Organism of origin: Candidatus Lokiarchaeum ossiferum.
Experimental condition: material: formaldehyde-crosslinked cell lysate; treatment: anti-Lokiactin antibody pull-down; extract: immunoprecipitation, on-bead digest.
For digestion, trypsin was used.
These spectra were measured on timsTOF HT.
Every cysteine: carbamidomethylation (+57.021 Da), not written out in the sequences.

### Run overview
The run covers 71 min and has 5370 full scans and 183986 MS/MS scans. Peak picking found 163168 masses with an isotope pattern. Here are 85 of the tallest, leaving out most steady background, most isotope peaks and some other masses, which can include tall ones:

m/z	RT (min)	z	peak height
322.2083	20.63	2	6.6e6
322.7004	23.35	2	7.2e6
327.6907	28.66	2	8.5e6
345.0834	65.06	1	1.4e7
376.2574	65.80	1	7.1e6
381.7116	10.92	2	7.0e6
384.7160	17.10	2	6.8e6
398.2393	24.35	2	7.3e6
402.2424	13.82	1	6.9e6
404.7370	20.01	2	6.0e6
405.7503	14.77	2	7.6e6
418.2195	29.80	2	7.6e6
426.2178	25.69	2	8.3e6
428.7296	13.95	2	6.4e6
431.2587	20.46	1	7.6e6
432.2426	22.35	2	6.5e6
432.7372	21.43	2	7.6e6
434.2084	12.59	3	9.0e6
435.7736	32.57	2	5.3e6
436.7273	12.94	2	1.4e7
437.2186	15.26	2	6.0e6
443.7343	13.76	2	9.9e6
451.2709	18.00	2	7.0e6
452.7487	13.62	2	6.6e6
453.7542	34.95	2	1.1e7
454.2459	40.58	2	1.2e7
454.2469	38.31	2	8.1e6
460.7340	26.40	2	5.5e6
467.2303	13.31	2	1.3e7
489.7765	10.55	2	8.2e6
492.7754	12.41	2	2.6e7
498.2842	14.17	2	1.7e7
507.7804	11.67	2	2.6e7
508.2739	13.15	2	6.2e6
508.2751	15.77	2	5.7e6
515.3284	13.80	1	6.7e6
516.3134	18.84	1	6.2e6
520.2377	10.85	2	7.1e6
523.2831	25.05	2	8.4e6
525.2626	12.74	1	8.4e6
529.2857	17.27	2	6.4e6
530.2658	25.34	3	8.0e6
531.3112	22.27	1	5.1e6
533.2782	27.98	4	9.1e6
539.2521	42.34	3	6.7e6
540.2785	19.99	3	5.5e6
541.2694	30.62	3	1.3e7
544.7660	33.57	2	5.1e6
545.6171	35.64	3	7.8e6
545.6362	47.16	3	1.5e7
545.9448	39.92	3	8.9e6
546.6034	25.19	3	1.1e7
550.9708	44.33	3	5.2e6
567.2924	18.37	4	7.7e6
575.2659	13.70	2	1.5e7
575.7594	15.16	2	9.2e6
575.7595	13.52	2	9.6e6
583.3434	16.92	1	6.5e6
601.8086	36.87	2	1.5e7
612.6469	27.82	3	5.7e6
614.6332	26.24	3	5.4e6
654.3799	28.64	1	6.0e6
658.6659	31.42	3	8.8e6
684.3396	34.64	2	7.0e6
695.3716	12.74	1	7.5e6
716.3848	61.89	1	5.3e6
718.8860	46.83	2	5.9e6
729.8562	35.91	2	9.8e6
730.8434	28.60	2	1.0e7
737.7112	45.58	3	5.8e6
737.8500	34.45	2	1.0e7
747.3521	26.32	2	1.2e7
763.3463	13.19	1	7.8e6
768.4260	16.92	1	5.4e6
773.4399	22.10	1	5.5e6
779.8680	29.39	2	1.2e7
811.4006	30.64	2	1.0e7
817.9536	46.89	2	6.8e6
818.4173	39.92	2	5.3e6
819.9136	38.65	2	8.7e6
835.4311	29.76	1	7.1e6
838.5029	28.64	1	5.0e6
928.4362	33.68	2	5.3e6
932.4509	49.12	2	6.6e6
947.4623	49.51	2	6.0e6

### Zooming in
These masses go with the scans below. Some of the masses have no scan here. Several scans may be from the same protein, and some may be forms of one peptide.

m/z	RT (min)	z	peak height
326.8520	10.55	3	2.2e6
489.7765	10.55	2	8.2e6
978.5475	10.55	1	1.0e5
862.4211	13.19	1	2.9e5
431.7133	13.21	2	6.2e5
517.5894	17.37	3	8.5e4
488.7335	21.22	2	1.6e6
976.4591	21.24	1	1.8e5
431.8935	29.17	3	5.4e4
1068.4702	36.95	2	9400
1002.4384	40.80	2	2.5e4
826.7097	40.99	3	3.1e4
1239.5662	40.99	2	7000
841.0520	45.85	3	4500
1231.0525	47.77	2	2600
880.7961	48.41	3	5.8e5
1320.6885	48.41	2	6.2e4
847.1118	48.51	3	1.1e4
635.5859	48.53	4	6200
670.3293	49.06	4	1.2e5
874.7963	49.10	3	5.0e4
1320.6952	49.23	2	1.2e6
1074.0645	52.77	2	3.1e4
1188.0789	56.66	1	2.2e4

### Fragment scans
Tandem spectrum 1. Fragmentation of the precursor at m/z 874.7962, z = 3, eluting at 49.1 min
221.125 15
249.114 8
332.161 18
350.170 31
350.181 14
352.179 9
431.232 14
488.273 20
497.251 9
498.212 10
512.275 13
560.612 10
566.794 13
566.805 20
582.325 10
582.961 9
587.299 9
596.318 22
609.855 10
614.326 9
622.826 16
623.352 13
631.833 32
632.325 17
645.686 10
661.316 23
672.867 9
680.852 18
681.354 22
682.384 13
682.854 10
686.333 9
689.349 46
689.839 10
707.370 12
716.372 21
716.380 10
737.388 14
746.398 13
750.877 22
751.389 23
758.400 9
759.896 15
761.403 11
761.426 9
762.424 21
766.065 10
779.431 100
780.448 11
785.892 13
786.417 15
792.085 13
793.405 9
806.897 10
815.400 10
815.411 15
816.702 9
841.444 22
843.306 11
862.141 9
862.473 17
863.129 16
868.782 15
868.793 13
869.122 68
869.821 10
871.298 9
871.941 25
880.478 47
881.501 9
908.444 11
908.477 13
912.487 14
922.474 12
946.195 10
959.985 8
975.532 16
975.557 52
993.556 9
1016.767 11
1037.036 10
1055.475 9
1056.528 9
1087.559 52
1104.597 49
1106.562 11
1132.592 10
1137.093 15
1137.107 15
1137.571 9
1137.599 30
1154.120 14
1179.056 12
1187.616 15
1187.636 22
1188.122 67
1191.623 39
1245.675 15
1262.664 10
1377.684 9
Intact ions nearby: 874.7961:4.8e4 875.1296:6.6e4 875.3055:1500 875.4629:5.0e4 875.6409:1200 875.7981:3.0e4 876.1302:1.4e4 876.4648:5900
Annotation: nothing assigned
Best hit: no confident match

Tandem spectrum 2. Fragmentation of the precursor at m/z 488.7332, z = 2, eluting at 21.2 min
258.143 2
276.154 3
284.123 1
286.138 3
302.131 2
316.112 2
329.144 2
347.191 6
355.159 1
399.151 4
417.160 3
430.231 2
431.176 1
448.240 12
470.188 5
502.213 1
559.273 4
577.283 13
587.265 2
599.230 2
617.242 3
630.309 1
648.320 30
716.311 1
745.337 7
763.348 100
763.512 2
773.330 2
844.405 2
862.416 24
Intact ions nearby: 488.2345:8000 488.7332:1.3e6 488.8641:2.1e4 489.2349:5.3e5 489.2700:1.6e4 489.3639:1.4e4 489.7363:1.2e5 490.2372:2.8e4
Annotation:
276.154: y2
347.191: y3
448.240: y4
577.283: y5
648.320: y6
763.348: y7
862.416: y8
329.144: b3
258.143: y2-H2O
430.231: y4-H2O
559.273: y5-H2O
630.309: y6-H2O
745.337: y7-H2O
844.405: y8-H2O
286.138: VDA internal
316.112: DAE internal
417.160: DAET internal
431.176: ETAE internal
Best hit: (carb)-AVDAETAEK (strong)

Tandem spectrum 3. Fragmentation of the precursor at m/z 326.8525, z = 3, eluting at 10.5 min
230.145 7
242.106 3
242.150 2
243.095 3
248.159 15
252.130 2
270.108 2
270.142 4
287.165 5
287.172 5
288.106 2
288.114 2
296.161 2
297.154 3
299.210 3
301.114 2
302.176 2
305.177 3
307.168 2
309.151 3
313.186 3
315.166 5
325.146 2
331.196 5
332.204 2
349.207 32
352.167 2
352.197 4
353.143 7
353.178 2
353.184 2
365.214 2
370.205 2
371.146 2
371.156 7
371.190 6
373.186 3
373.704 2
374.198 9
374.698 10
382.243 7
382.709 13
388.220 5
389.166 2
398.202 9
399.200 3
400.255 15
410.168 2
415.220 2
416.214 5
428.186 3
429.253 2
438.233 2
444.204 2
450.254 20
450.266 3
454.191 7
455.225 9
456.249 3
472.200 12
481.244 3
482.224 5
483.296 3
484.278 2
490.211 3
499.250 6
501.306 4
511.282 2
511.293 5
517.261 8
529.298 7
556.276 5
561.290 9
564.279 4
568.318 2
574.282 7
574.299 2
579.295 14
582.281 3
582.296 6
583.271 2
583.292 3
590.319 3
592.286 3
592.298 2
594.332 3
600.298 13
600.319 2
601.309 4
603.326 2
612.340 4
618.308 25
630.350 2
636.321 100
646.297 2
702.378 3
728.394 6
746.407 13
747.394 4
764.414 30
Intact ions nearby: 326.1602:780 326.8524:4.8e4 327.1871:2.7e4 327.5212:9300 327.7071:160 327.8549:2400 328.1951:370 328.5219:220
Annotation:
248.159: y2
349.207: y3
450.254: y4
579.295: y5
636.321: y6
764.414: y7
382.709: y7++
400.255: b4
529.298: b5
630.350: b6
230.145: y2-H2O
331.196: y3-H2O
561.290: y5-H2O
618.308: y6-H2O
746.407: y7-H2O
747.394: y7-NH3
373.704: y7-H2O++
374.198: y7-NH3++
382.243: b4-H2O
511.293: b5-H2O
612.340: b6-H2O
307.168: b6-NH3++
297.154: KGE-H2O internal
315.166: KGE internal
389.166: GETT internal
416.214: KGET internal
Best hit: TLKGETTTK (very strong)

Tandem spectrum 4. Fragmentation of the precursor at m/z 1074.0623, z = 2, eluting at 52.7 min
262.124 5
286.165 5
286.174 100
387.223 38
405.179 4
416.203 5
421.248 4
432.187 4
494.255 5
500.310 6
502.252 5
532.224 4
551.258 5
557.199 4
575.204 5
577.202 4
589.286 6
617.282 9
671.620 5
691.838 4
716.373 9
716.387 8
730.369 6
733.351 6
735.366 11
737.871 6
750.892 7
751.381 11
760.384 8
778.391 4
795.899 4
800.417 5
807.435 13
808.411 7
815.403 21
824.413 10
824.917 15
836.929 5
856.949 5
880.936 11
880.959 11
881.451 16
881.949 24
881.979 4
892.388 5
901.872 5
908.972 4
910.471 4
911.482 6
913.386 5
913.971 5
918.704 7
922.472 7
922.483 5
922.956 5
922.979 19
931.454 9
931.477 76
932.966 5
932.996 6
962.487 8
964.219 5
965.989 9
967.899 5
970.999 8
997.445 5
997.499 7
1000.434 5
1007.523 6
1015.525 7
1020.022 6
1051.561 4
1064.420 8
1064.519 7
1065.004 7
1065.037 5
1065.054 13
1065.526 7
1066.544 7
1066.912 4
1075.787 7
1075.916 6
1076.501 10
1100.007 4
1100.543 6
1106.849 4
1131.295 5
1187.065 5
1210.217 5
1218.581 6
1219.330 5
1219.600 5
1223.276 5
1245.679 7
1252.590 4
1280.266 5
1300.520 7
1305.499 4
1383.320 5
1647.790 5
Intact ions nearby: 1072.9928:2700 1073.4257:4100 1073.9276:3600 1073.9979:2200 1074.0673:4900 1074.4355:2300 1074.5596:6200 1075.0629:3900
Annotation:
286.174: y3
387.223: y4
500.310: y5
716.387: y7
1015.525: y10
807.435: b7
1245.679: b11
716.373: b13++
1647.790: b15
824.413: b15++
880.959: b16++
931.477: b17++
750.892: b14-H2O++
751.381: b14-NH3++
815.403: b15-H2O++
922.472: b17-H2O++
922.956: b17-NH3++
970.999: b18-H2O++
1065.054: p-H2O++
1065.526: p-NH3++
824.917: b15++ iso1
Best hit: TFTVTEKPEVIDASELTPAV (moderate)

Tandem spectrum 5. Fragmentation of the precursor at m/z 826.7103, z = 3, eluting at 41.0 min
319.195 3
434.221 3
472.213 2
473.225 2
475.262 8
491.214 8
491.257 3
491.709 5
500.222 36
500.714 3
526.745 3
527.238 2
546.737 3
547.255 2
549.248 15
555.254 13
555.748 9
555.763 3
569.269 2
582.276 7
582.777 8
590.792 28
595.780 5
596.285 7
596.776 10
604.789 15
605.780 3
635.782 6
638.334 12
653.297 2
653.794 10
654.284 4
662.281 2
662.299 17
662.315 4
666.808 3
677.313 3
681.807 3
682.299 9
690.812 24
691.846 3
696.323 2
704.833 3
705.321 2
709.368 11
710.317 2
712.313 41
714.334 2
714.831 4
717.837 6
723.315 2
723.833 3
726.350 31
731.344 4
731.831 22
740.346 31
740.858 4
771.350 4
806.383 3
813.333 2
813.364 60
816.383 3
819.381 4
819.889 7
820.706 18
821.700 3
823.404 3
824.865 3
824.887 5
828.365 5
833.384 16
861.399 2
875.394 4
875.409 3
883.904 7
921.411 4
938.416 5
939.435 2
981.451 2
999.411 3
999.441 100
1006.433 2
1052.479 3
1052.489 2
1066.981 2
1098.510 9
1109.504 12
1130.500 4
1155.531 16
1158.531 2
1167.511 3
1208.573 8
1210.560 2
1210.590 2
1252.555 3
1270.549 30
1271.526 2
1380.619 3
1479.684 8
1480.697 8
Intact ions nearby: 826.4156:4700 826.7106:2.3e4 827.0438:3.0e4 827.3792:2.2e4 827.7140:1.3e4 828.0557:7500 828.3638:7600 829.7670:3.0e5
Annotation:
319.195: y3
434.221: y4
549.248: y5
712.313: y6
813.364: y7
999.441: y8
500.222: y8++
1098.510: y9
1155.531: y10
1270.549: y11
635.782: y11++
828.365: y15++
1130.500: y20++
475.262: b4
638.334: b5
709.368: b6
823.404: b7
1052.479: b9
526.745: b9++
1109.504: b10
555.254: b10++
1208.573: b11
604.789: b11++
662.299: b12++
1380.619: b13
690.812: b13++
1479.684: b14
740.346: b14++
833.384: b15++
883.904: b16++
491.214: y8-H2O++
491.709: y8-NH3++
569.269: y10-H2O++
1252.555: y11-H2O
704.833: y13-H2O++
705.321: y13-NH3++
806.383: b7-NH3
921.411: b8-NH3
546.737: b10-NH3++
595.780: b11-H2O++
596.285: b11-NH3++
653.297: b12-H2O++
653.794: b12-NH3++
681.807: b13-H2O++
682.299: b13-NH3++
731.344: b14-H2O++
731.831: b14-NH3++
824.865: b15-NH3++
875.394: b16-NH3++
820.706: p-H2O+++
1480.697: b14 iso1
Best hit: AFKQYANDNGVDGVWTYDDATK (very strong)

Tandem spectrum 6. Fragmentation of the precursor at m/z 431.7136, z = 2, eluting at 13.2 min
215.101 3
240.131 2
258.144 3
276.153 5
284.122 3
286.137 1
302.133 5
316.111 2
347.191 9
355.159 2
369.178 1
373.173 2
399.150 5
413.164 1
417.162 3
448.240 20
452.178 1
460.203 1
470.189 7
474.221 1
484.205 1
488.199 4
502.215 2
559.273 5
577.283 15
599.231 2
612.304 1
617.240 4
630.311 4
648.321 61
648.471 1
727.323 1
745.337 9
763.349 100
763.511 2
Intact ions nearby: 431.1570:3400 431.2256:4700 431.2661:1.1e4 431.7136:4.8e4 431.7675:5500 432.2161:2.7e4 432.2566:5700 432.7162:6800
Compared with scan 2, this peptide measures about 114.04 Da lighter. Shared peaks include scan 2's y2, y3, y4, y5, y6 and y7. Shifted by that mass: scan 2's b3 to 215.101 (b2 here).
Annotation:
276.153: y2
347.191: y3
448.240: y4
577.283: y5
648.321: y6
763.349: y7
215.101: b2
286.137: b3
559.273: y5-H2O
630.311: y6-H2O
745.337: y7-H2O
373.173: y7-H2O++
258.144: a3
284.122: AET-H2O internal
302.133: AET internal
316.111: DAE internal
417.162: DAET internal
Best hit: VDAETAEK (very strong)

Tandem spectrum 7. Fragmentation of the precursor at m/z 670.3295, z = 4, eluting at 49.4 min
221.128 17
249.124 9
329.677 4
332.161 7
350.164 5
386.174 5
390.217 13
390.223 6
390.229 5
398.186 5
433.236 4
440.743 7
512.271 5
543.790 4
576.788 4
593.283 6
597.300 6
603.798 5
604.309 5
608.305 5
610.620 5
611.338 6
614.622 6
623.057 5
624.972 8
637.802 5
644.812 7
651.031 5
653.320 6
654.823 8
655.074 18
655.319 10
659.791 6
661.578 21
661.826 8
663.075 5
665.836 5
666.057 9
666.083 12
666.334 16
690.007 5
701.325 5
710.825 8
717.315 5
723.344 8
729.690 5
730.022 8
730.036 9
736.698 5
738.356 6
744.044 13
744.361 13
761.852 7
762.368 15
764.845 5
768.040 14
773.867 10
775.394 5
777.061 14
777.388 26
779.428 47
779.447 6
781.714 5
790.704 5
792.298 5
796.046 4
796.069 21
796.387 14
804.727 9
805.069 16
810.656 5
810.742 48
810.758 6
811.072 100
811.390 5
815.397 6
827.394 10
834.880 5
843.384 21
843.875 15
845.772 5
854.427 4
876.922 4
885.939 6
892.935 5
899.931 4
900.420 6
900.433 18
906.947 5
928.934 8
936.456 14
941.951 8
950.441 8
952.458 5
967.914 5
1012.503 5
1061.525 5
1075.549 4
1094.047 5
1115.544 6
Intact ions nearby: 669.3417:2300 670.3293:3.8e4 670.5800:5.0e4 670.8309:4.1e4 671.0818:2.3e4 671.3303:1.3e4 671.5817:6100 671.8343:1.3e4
Annotation:
512.271: y4
611.338: y5
779.428: y7
390.217: y7++
440.743: y8++
717.315: y13++
773.867: y14++
936.456: y17++
1115.544: y20++
744.044: y20+++
777.061: y21+++
810.742: y22+++
608.305: y22++++
249.124: b2
350.164: b3
843.384: b15++
899.931: b16++
950.441: b17++
332.161: b3-H2O
834.880: b15-NH3++
941.951: b17-NH3++
221.128: a2
665.836: p-H2O++++
666.083: p-NH3++++
666.334: p-NH3++++ iso1
811.072: y22+++ iso1
Best hit: TFTVTEKPEVIDASELTPAVTTYK + a calcium ion in place of two protons (+37.947 Da) (site open) (weak)

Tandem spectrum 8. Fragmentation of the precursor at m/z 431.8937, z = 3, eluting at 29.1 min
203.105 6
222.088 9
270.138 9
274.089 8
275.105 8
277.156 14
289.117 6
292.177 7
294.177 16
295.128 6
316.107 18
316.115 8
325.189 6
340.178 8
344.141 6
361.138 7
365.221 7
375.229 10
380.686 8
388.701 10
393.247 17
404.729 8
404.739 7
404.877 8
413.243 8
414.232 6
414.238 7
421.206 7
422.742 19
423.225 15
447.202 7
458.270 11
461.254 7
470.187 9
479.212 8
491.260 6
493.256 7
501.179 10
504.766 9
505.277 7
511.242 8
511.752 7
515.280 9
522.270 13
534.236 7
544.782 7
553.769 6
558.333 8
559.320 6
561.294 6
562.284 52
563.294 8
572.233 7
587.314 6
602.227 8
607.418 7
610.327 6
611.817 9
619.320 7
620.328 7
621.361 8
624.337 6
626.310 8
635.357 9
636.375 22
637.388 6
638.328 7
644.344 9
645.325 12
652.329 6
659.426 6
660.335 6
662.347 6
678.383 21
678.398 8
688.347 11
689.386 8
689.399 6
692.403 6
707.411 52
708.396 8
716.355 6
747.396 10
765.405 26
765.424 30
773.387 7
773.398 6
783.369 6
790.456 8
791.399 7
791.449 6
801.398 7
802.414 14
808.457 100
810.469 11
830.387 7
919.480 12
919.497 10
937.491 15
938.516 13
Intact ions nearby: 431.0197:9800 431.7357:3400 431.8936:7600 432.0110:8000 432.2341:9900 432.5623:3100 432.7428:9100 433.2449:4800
Annotation:
294.177: y2
365.221: y3
636.375: y5
707.411: y6
808.457: y7
404.729: y7++
937.491: y8
504.766: y9++
562.284: y10++
611.817: y11++
277.156: y2-NH3
689.399: y6-H2O
790.456: y7-H2O
919.480: y8-H2O
553.769: y10-NH3++
316.115: DAE internal
414.232: AEK(me)A internal
Best hit: AVDAETAEK(me)AFK (weak); alternatively AVDAETAE(me)KAFK (weak)

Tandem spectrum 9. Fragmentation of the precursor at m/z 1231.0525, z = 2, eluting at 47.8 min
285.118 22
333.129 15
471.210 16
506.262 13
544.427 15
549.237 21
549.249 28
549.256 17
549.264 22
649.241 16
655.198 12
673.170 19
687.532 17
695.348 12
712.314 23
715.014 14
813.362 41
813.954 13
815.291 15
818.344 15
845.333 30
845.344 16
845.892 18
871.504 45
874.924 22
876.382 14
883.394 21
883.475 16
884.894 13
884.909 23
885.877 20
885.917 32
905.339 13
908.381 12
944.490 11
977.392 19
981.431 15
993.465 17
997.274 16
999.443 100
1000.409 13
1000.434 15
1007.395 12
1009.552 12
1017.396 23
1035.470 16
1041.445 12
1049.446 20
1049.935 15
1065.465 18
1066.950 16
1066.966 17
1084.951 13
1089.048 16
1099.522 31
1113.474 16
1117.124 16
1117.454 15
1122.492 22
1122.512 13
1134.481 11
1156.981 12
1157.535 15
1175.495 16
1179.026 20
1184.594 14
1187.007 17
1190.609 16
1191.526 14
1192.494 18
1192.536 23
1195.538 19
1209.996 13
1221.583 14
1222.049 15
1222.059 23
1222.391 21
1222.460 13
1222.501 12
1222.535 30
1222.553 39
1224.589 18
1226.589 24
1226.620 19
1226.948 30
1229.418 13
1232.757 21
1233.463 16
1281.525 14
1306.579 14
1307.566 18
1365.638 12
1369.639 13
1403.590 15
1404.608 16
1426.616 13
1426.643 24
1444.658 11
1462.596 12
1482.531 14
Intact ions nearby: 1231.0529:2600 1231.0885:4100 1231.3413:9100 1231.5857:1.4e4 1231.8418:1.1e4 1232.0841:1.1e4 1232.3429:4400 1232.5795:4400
Annotation:
549.249: y5
712.314: y6
813.362: y7
999.443: y8
1369.639: y12
1426.643: y13
1195.538: y21++
1035.470: b9
1191.526: b11
1306.579: b12
981.431: y8-H2O
1049.446: y19-NH3++
1113.474: y20-NH3++
1187.007: y21-NH3++
1444.658: b14-H2O
1222.049: p-H2O++
1222.535: p-NH3++
Best hit: AFKQYAN(-nh3)DNGVDGVWTYDDATK (very weak); alternatively AFKQYANDN(-nh3)GVDGVWTYDDATK (very weak); alternatively AFKQ(-nh3)YANDNGVDGVWTYDDATK (very weak)

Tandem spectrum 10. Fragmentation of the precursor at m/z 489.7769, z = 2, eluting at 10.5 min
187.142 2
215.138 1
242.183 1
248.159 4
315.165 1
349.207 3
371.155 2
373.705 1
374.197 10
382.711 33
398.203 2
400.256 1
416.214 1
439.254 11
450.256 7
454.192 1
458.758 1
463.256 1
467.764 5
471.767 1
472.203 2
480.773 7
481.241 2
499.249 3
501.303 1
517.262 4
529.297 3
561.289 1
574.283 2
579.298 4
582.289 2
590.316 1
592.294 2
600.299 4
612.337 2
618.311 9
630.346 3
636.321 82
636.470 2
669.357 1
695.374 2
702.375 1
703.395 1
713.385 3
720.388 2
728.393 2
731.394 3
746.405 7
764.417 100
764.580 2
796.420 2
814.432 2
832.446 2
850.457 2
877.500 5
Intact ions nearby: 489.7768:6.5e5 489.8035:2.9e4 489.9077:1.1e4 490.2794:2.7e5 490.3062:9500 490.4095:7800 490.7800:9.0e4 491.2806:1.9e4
The same neutral mass as scan 3, at another charge and at about the same time. The peaks in common include that scan's b6, y2, y3, y4, y5, y6, y7 and y7++.
Annotation:
248.159: y2
349.207: y3
450.256: y4
579.298: y5
636.321: y6
764.417: y7
382.711: y7++
877.500: y8
439.254: y8++
215.138: b2
400.256: b4
529.297: b5
630.346: b6
731.394: b7
832.446: b8
561.289: y5-H2O
618.311: y6-H2O
746.405: y7-H2O
373.705: y7-H2O++
374.197: y7-NH3++
612.337: b6-H2O
713.385: b7-H2O
814.432: b8-H2O
187.142: a2
501.303: a5
703.395: a7
480.773: p-H2O++
315.165: KGE internal
416.214: KGET internal
Best hit: TLKGETTTK (very strong)

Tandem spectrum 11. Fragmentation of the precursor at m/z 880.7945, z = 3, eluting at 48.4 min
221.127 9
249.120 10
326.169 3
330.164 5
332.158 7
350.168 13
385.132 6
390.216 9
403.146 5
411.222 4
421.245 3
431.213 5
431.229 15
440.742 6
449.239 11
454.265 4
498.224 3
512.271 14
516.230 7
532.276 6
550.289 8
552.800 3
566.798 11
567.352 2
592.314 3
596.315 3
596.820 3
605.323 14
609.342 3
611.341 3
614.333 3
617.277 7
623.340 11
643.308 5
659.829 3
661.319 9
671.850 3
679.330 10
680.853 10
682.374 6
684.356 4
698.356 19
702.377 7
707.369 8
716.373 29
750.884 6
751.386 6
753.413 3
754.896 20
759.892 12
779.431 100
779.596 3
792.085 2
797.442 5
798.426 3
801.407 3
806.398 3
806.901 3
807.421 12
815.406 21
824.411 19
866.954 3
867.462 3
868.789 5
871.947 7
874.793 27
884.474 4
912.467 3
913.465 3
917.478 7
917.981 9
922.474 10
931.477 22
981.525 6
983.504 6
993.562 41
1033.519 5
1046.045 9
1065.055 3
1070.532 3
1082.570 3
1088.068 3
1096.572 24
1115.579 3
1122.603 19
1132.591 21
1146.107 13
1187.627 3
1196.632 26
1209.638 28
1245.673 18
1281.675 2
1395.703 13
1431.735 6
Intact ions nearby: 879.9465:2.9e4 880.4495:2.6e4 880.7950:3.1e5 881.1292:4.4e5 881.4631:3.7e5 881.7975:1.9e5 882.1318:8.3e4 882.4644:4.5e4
Annotation:
411.222: y3
512.271: y4
611.341: y5
682.374: y6
779.431: y7
390.216: y7++
440.742: y8++
993.562: y9
1122.603: y10
1209.638: y11
605.323: y11++
1395.703: y13
698.356: y13++
754.896: y14++
917.478: y17++
981.525: y18++
1046.045: y19++
1096.572: y20++
1146.107: y21++
1196.632: y22++
249.120: b2
350.168: b3
449.239: b4
550.289: b5
679.330: b6
807.421: b7
1033.519: b9
1132.591: b10
566.798: b10++
1245.673: b11
623.340: b11++
680.853: b12++
1431.735: b13
716.373: b13++
759.892: b14++
824.411: b15++
931.477: b17++
1065.055: b20++
1115.579: b21++
552.800: y10-H2O++
596.315: y11-H2O++
1088.068: y20-NH3++
1187.627: y22-H2O++
332.158: b3-H2O
431.229: b4-H2O
532.276: b5-H2O
661.319: b6-H2O
614.333: b11-H2O++
671.850: b12-H2O++
707.369: b13-H2O++
750.884: b14-H2O++
815.406: b15-H2O++
871.947: b16-H2O++
922.474: b17-H2O++
221.127: a2
421.245: a4
874.793: p-H2O+++
326.169: PEV internal
330.164: VTE internal
403.146: DASE internal
431.213: TVTE internal
454.265: KPEV internal
596.820: y11-H2O++ iso1
751.386: b14-H2O++ iso1
917.981: y17++ iso1
Best hit: TFTVTEKPEVIDASELTPAVTTYK (very strong)

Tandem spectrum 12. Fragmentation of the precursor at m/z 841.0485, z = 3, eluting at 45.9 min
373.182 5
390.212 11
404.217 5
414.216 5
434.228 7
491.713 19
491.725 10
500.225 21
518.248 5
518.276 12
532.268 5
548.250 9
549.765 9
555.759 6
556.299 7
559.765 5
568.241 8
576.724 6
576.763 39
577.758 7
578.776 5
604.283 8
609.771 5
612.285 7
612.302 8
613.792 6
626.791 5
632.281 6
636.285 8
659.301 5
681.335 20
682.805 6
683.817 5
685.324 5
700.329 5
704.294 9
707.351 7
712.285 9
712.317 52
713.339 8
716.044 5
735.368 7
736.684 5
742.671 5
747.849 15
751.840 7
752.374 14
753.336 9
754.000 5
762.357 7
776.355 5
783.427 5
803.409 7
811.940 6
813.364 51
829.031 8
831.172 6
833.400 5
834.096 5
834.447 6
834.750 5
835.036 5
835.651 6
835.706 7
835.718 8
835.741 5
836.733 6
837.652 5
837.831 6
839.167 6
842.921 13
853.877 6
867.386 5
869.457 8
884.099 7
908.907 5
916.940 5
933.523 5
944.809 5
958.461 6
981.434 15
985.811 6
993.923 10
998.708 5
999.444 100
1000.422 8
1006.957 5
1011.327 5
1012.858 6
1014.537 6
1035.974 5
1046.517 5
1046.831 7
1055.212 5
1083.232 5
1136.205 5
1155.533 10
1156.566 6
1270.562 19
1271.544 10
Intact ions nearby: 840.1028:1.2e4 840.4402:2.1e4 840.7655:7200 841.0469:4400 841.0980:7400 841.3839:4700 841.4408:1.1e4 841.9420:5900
Against scan 5, this peptide measures about 43.01 Da heavier. Recurring here: that scan's y4, y6, y7, y8, y8++, y10 and y11. Moved by the same mass, divided by the ion's charge: scan 5's b4 to 518.276, b5 to 681.335, b6 to 752.374, b9++ to 548.250, b10++ to 576.763.
Annotation:
434.228: y4
712.317: y6
813.364: y7
999.444: y8
500.225: y8++
549.765: y9++
1155.533: y10
1270.562: y11
685.324: y12++
390.212: b3
518.276: b4
681.335: b5
752.374: b6
981.434: b8
548.250: b9++
576.763: b10++
683.817: b12++
491.713: y8-NH3++
993.923: y18-NH3++
373.182: b3-NH3
568.241: b10-NH3++
753.336: b14-NH3++
835.036: p-H2O+++
Best hit: (carb)-AFKQYANDNGVDGVWTYDDATK (moderate)

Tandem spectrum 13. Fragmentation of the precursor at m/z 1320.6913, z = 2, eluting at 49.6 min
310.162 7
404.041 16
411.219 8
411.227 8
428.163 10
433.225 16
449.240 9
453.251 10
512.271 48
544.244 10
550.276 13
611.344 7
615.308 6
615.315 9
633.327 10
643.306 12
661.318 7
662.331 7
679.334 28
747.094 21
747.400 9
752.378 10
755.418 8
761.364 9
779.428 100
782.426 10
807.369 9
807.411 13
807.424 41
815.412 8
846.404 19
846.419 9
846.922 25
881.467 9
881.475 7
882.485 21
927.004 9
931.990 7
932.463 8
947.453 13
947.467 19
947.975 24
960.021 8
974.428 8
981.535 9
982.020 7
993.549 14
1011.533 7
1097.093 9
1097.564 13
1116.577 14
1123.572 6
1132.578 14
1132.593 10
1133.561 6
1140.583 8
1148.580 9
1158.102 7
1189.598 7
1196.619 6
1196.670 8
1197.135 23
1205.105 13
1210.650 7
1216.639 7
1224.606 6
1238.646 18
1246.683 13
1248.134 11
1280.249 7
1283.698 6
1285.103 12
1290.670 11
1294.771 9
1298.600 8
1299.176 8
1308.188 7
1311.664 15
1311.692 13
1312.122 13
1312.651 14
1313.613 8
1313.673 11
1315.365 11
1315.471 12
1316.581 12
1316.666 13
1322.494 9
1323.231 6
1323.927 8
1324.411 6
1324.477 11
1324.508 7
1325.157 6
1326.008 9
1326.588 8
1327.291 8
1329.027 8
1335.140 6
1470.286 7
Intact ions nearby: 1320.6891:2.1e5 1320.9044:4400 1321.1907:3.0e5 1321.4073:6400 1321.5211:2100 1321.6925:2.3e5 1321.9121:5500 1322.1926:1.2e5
The same neutral mass as scan 11, at another charge. The peaks in common include that scan's b10, y3, y4, y5, y7, y9, y18++ and y22++.
Annotation:
411.227: y3
512.271: y4
611.344: y5
779.428: y7
993.549: y9
981.535: y18++
1196.619: y22++
449.240: b4
679.334: b6
807.424: b7
1132.593: b10
661.318: b6-H2O
815.412: b15-H2O++
1238.646: b23-H2O++
1311.692: p-H2O++
633.327: PAVTTY internal
Best hit: TFTVTEKPEVIDASELTPAVTTYK (strong)

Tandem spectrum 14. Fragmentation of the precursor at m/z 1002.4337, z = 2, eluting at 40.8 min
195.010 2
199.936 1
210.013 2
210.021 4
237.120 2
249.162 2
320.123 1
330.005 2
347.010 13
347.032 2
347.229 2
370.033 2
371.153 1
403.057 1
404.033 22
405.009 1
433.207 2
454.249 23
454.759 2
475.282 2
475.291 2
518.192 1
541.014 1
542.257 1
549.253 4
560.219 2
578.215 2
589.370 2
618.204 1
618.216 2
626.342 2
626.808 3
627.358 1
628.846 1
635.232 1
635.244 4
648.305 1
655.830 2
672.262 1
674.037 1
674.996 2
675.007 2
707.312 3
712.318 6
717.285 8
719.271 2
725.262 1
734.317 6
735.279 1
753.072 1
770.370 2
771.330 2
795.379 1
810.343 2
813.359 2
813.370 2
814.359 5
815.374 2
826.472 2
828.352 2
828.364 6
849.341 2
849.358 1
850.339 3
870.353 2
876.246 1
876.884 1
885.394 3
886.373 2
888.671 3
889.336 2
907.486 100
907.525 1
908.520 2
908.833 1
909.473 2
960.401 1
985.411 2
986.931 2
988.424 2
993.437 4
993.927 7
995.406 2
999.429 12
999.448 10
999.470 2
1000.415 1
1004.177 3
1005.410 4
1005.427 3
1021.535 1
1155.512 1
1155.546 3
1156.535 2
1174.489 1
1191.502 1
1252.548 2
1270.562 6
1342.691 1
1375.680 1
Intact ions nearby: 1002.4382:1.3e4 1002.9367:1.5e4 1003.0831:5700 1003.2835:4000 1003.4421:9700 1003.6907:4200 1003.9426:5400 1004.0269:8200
Relative to scan 5, the neutral mass is about 474.26 Da lighter. The peaks in common include scan 5's y5, y6, y7, y8, y10, y11 and y15++. Shifted by that mass: that scan's b9 to 578.215 (b5 here), b10 to 635.244 (b6 here), b11 to 734.317 (b7 here), b14 to 1005.427 (b10 here).
Annotation:
549.253: y5
712.318: y6
813.359: y7
999.448: y8
1155.546: y10
1270.562: y11
828.364: y15++
885.394: y16++
578.215: b5
635.244: b6
734.317: b7
849.341: b8
1005.427: b10
1191.502: b11
1252.548: y11-H2O
876.884: y16-NH3++
560.219: b5-H2O
618.216: b6-NH3
717.285: b7-NH3
889.336: b9-NH3
1174.489: b11-NH3
993.437: p-H2O++
993.927: p-NH3++
Best hit: YANDNGVDGVWTYDDATK (very strong)

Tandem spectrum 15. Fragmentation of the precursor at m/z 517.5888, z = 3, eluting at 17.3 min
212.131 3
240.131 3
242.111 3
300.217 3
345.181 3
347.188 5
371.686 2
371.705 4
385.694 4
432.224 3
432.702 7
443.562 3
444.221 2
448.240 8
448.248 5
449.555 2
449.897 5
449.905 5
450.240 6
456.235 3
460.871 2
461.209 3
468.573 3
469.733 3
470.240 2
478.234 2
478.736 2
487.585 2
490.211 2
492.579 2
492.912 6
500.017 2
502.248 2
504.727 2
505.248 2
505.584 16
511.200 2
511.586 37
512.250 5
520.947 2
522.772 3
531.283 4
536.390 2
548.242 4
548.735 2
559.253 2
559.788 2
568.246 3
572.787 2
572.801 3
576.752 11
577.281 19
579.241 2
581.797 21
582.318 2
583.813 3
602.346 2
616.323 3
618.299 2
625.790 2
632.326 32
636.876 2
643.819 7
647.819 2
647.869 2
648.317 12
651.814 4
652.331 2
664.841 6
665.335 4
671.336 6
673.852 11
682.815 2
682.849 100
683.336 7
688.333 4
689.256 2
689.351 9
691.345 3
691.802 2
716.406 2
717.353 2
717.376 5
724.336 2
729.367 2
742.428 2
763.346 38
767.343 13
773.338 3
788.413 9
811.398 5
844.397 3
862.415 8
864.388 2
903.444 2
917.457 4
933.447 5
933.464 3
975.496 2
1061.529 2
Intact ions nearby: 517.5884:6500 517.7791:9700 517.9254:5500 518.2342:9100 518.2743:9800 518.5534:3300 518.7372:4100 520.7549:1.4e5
Against scan 6, this peptide measures about 688.33 Da heavier. Recurring here: that scan's y3, y4, y5, y6 and y7. Shifted by that mass: that scan's b2 to 903.444 (b9 here).
Annotation:
347.188: y3
448.240: y4
577.281: y5
648.317: y6
763.346: y7
862.415: y8
933.447: y9
1061.529: y10
531.283: y10++
581.797: y11++
632.326: y12++
682.849: y13++
490.211: b5
618.299: b6
689.351: b7
345.181: b7++
788.413: b8
903.444: b9
844.397: y8-H2O
522.772: y10-NH3++
572.801: y11-H2O++
673.852: y13-H2O++
671.336: b7-H2O
478.736: b10-H2O++
511.586: p-H2O+++
Best hit: GETTTKAVDAETAEK (very strong)

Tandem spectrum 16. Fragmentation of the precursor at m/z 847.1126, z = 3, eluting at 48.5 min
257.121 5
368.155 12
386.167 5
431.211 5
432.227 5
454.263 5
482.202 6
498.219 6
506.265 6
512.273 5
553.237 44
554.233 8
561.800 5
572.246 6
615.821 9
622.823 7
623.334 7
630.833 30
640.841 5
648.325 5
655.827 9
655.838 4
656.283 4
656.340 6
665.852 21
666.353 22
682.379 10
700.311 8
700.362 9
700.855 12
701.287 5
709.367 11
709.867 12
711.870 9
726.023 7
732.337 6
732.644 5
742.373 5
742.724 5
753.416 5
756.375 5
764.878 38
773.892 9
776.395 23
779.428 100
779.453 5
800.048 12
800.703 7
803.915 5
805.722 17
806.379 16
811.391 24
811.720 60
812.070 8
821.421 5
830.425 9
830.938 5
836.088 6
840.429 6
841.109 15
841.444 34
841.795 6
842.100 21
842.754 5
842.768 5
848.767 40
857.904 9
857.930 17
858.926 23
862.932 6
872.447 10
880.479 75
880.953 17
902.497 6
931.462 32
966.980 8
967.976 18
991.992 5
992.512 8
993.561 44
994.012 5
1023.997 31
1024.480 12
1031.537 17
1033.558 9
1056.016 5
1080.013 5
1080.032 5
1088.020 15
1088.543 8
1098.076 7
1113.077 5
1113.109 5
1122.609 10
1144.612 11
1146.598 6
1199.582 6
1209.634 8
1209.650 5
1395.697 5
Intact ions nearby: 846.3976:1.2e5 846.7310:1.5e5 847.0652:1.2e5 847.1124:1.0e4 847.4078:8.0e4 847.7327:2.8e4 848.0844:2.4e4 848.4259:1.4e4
Against scan 11, this peptide measures about 101.05 Da lighter. Recurring here: scan 11's y4, y6, y7, y9, y10, y11 and y13. Shifted by that mass, divided by the ion's charge: that scan's b10 to 1031.537 (b9 here), b11 to 1144.612 (b10 here), b13++ to 665.852 (b12++ here), b14++ to 709.367 (b13++ here), b15++ to 773.892 (b14++ here).
Annotation:
512.273: y4
682.379: y6
779.428: y7
880.479: y8
993.561: y9
1122.609: y10
561.800: y10++
1209.634: y11
640.841: y12++
1395.697: y13
1031.537: b9
1144.612: b10
665.852: b12++
709.367: b13++
773.892: b14++
830.425: b15++
880.953: b16++
432.227: y8-NH3++
700.362: b13-H2O++
700.855: b13-NH3++
764.878: b14-H2O++
821.421: b15-H2O++
872.447: b16-NH3++
841.109: p-H2O+++
841.444: p-NH3+++
431.211: TVTE internal
454.263: KPEV internal
666.353: b12++ iso1
709.867: b13++ iso1
Best hit: FTVTEKPEVIDASELTPAVTTYK (strong)

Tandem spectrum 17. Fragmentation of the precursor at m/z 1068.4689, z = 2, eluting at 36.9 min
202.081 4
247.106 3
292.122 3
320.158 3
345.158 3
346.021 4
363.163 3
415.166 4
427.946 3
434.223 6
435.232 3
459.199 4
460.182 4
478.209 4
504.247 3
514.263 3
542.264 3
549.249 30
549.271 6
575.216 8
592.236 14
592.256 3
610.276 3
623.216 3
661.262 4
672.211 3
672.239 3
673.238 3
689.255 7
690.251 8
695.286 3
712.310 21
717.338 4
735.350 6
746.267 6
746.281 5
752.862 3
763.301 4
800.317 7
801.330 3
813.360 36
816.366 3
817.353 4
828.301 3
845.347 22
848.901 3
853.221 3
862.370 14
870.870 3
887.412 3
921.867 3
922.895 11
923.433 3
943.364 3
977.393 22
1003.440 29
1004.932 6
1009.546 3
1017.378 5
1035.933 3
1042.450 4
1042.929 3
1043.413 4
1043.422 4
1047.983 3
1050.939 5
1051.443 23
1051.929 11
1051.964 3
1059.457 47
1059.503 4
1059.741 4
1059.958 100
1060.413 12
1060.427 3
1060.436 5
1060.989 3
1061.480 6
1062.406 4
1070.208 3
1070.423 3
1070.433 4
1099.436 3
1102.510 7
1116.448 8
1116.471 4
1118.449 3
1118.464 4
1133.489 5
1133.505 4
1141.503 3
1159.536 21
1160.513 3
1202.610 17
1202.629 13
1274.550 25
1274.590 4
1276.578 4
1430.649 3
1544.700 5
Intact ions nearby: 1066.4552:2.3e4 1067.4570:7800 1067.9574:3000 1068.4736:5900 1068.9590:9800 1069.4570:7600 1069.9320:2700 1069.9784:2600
Compared with scan 14, this peptide measures about 132.07 Da heavier. Shared peaks include that scan's y5, y6 and y7.
Annotation:
434.223: y4
549.249: y5
712.310: y6
813.360: y7
1003.440: y8
1102.510: y9
1159.536: y10
1274.550: y11
1430.649: y13
1544.700: y14
922.895: y17++
363.163: b3
592.236: b5
763.301: b7
862.370: b8
977.393: b9
1133.489: b11
695.286: y6-NH3
1141.503: y10-H2O
345.158: b3-H2O
459.199: b4-H2O
460.182: b4-NH3
575.216: b5-NH3
689.255: b6-NH3
746.267: b7-NH3
845.347: b8-NH3
1017.378: b10-NH3
1116.448: b11-NH3
1059.457: p-H2O++
1059.958: p-NH3++
Best hit: QYANDNGVDGVW(kyn)TYDDATK (strong)

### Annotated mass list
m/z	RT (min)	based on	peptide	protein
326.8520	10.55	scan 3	TLKGETTTK	spg of Streptococcus sp., a contaminant
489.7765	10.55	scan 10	TLKGETTTK	spg of Streptococcus sp., a contaminant
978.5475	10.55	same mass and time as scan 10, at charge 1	TLKGETTTK	spg of Streptococcus sp., a contaminant
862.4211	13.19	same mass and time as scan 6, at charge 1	VDAETAEK	spg of Streptococcus sp., a contaminant
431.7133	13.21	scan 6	VDAETAEK	spg of Streptococcus sp., a contaminant
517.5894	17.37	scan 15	GETTTKAVDAETAEK	spg of Streptococcus sp., a contaminant
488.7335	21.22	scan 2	(carb)-AVDAETAEK	spg of Streptococcus sp., a contaminant
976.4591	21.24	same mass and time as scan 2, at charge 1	(carb)-AVDAETAEK	spg of Streptococcus sp., a contaminant
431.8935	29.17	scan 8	AVDAETAEK(me)AFK (site uncertain)	spg of Streptococcus sp., a contaminant
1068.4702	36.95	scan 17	QYANDNGVDGVW(kyn)TYDDATK	spg of Streptococcus sp., a contaminant
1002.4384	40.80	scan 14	YANDNGVDGVWTYDDATK	spg of Streptococcus sp., a contaminant
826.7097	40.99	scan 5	AFKQYANDNGVDGVWTYDDATK	spg of Streptococcus sp., a contaminant
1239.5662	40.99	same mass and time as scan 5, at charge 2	AFKQYANDNGVDGVWTYDDATK	spg of Streptococcus sp., a contaminant
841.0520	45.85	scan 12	(carb)-AFKQYANDNGVDGVWTYDDATK (uncertain)	spg of Streptococcus sp., a contaminant, if the peptide is right
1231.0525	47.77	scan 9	AFKQYAN(-nh3)DNGVDGVWTYDDATK (only a guess)	spg of Streptococcus sp., a contaminant, if the peptide is right
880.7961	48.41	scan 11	TFTVTEKPEVIDASELTPAVTTYK	spg of Streptococcus sp., a contaminant
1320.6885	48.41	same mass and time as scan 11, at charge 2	TFTVTEKPEVIDASELTPAVTTYK	spg of Streptococcus sp., a contaminant
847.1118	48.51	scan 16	FTVTEKPEVIDASELTPAVTTYK	spg of Streptococcus sp., a contaminant
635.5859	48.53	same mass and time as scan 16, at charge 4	FTVTEKPEVIDASELTPAVTTYK	spg of Streptococcus sp., a contaminant
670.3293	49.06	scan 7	TFTVTEKPEVIDASELTPAVTTYK and a calcium ion in place of two protons (+37.947 Da), position not fixed by the fragments (only a guess)	spg of Streptococcus sp., a contaminant, if the peptide is right
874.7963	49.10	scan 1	unknown	-
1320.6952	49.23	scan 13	TFTVTEKPEVIDASELTPAVTTYK	spg of Streptococcus sp., a contaminant
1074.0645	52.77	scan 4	TFTVTEKPEVIDASELTPAV (uncertain)	spg of Streptococcus sp., a contaminant, if the peptide is right
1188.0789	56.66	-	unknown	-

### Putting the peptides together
- Scans 2, 3, 5, 6, 8, 10, 11, 13, 14, 15, 16 and 17: 10 peptides of Immunoglobulin G-binding protein G (spg, P06654, Streptococcus sp.), a common contaminant. These scans cover residues 277-300 and 307-346 of its 448 residues. Scans 4, 7, 9 and 12 may belong here too.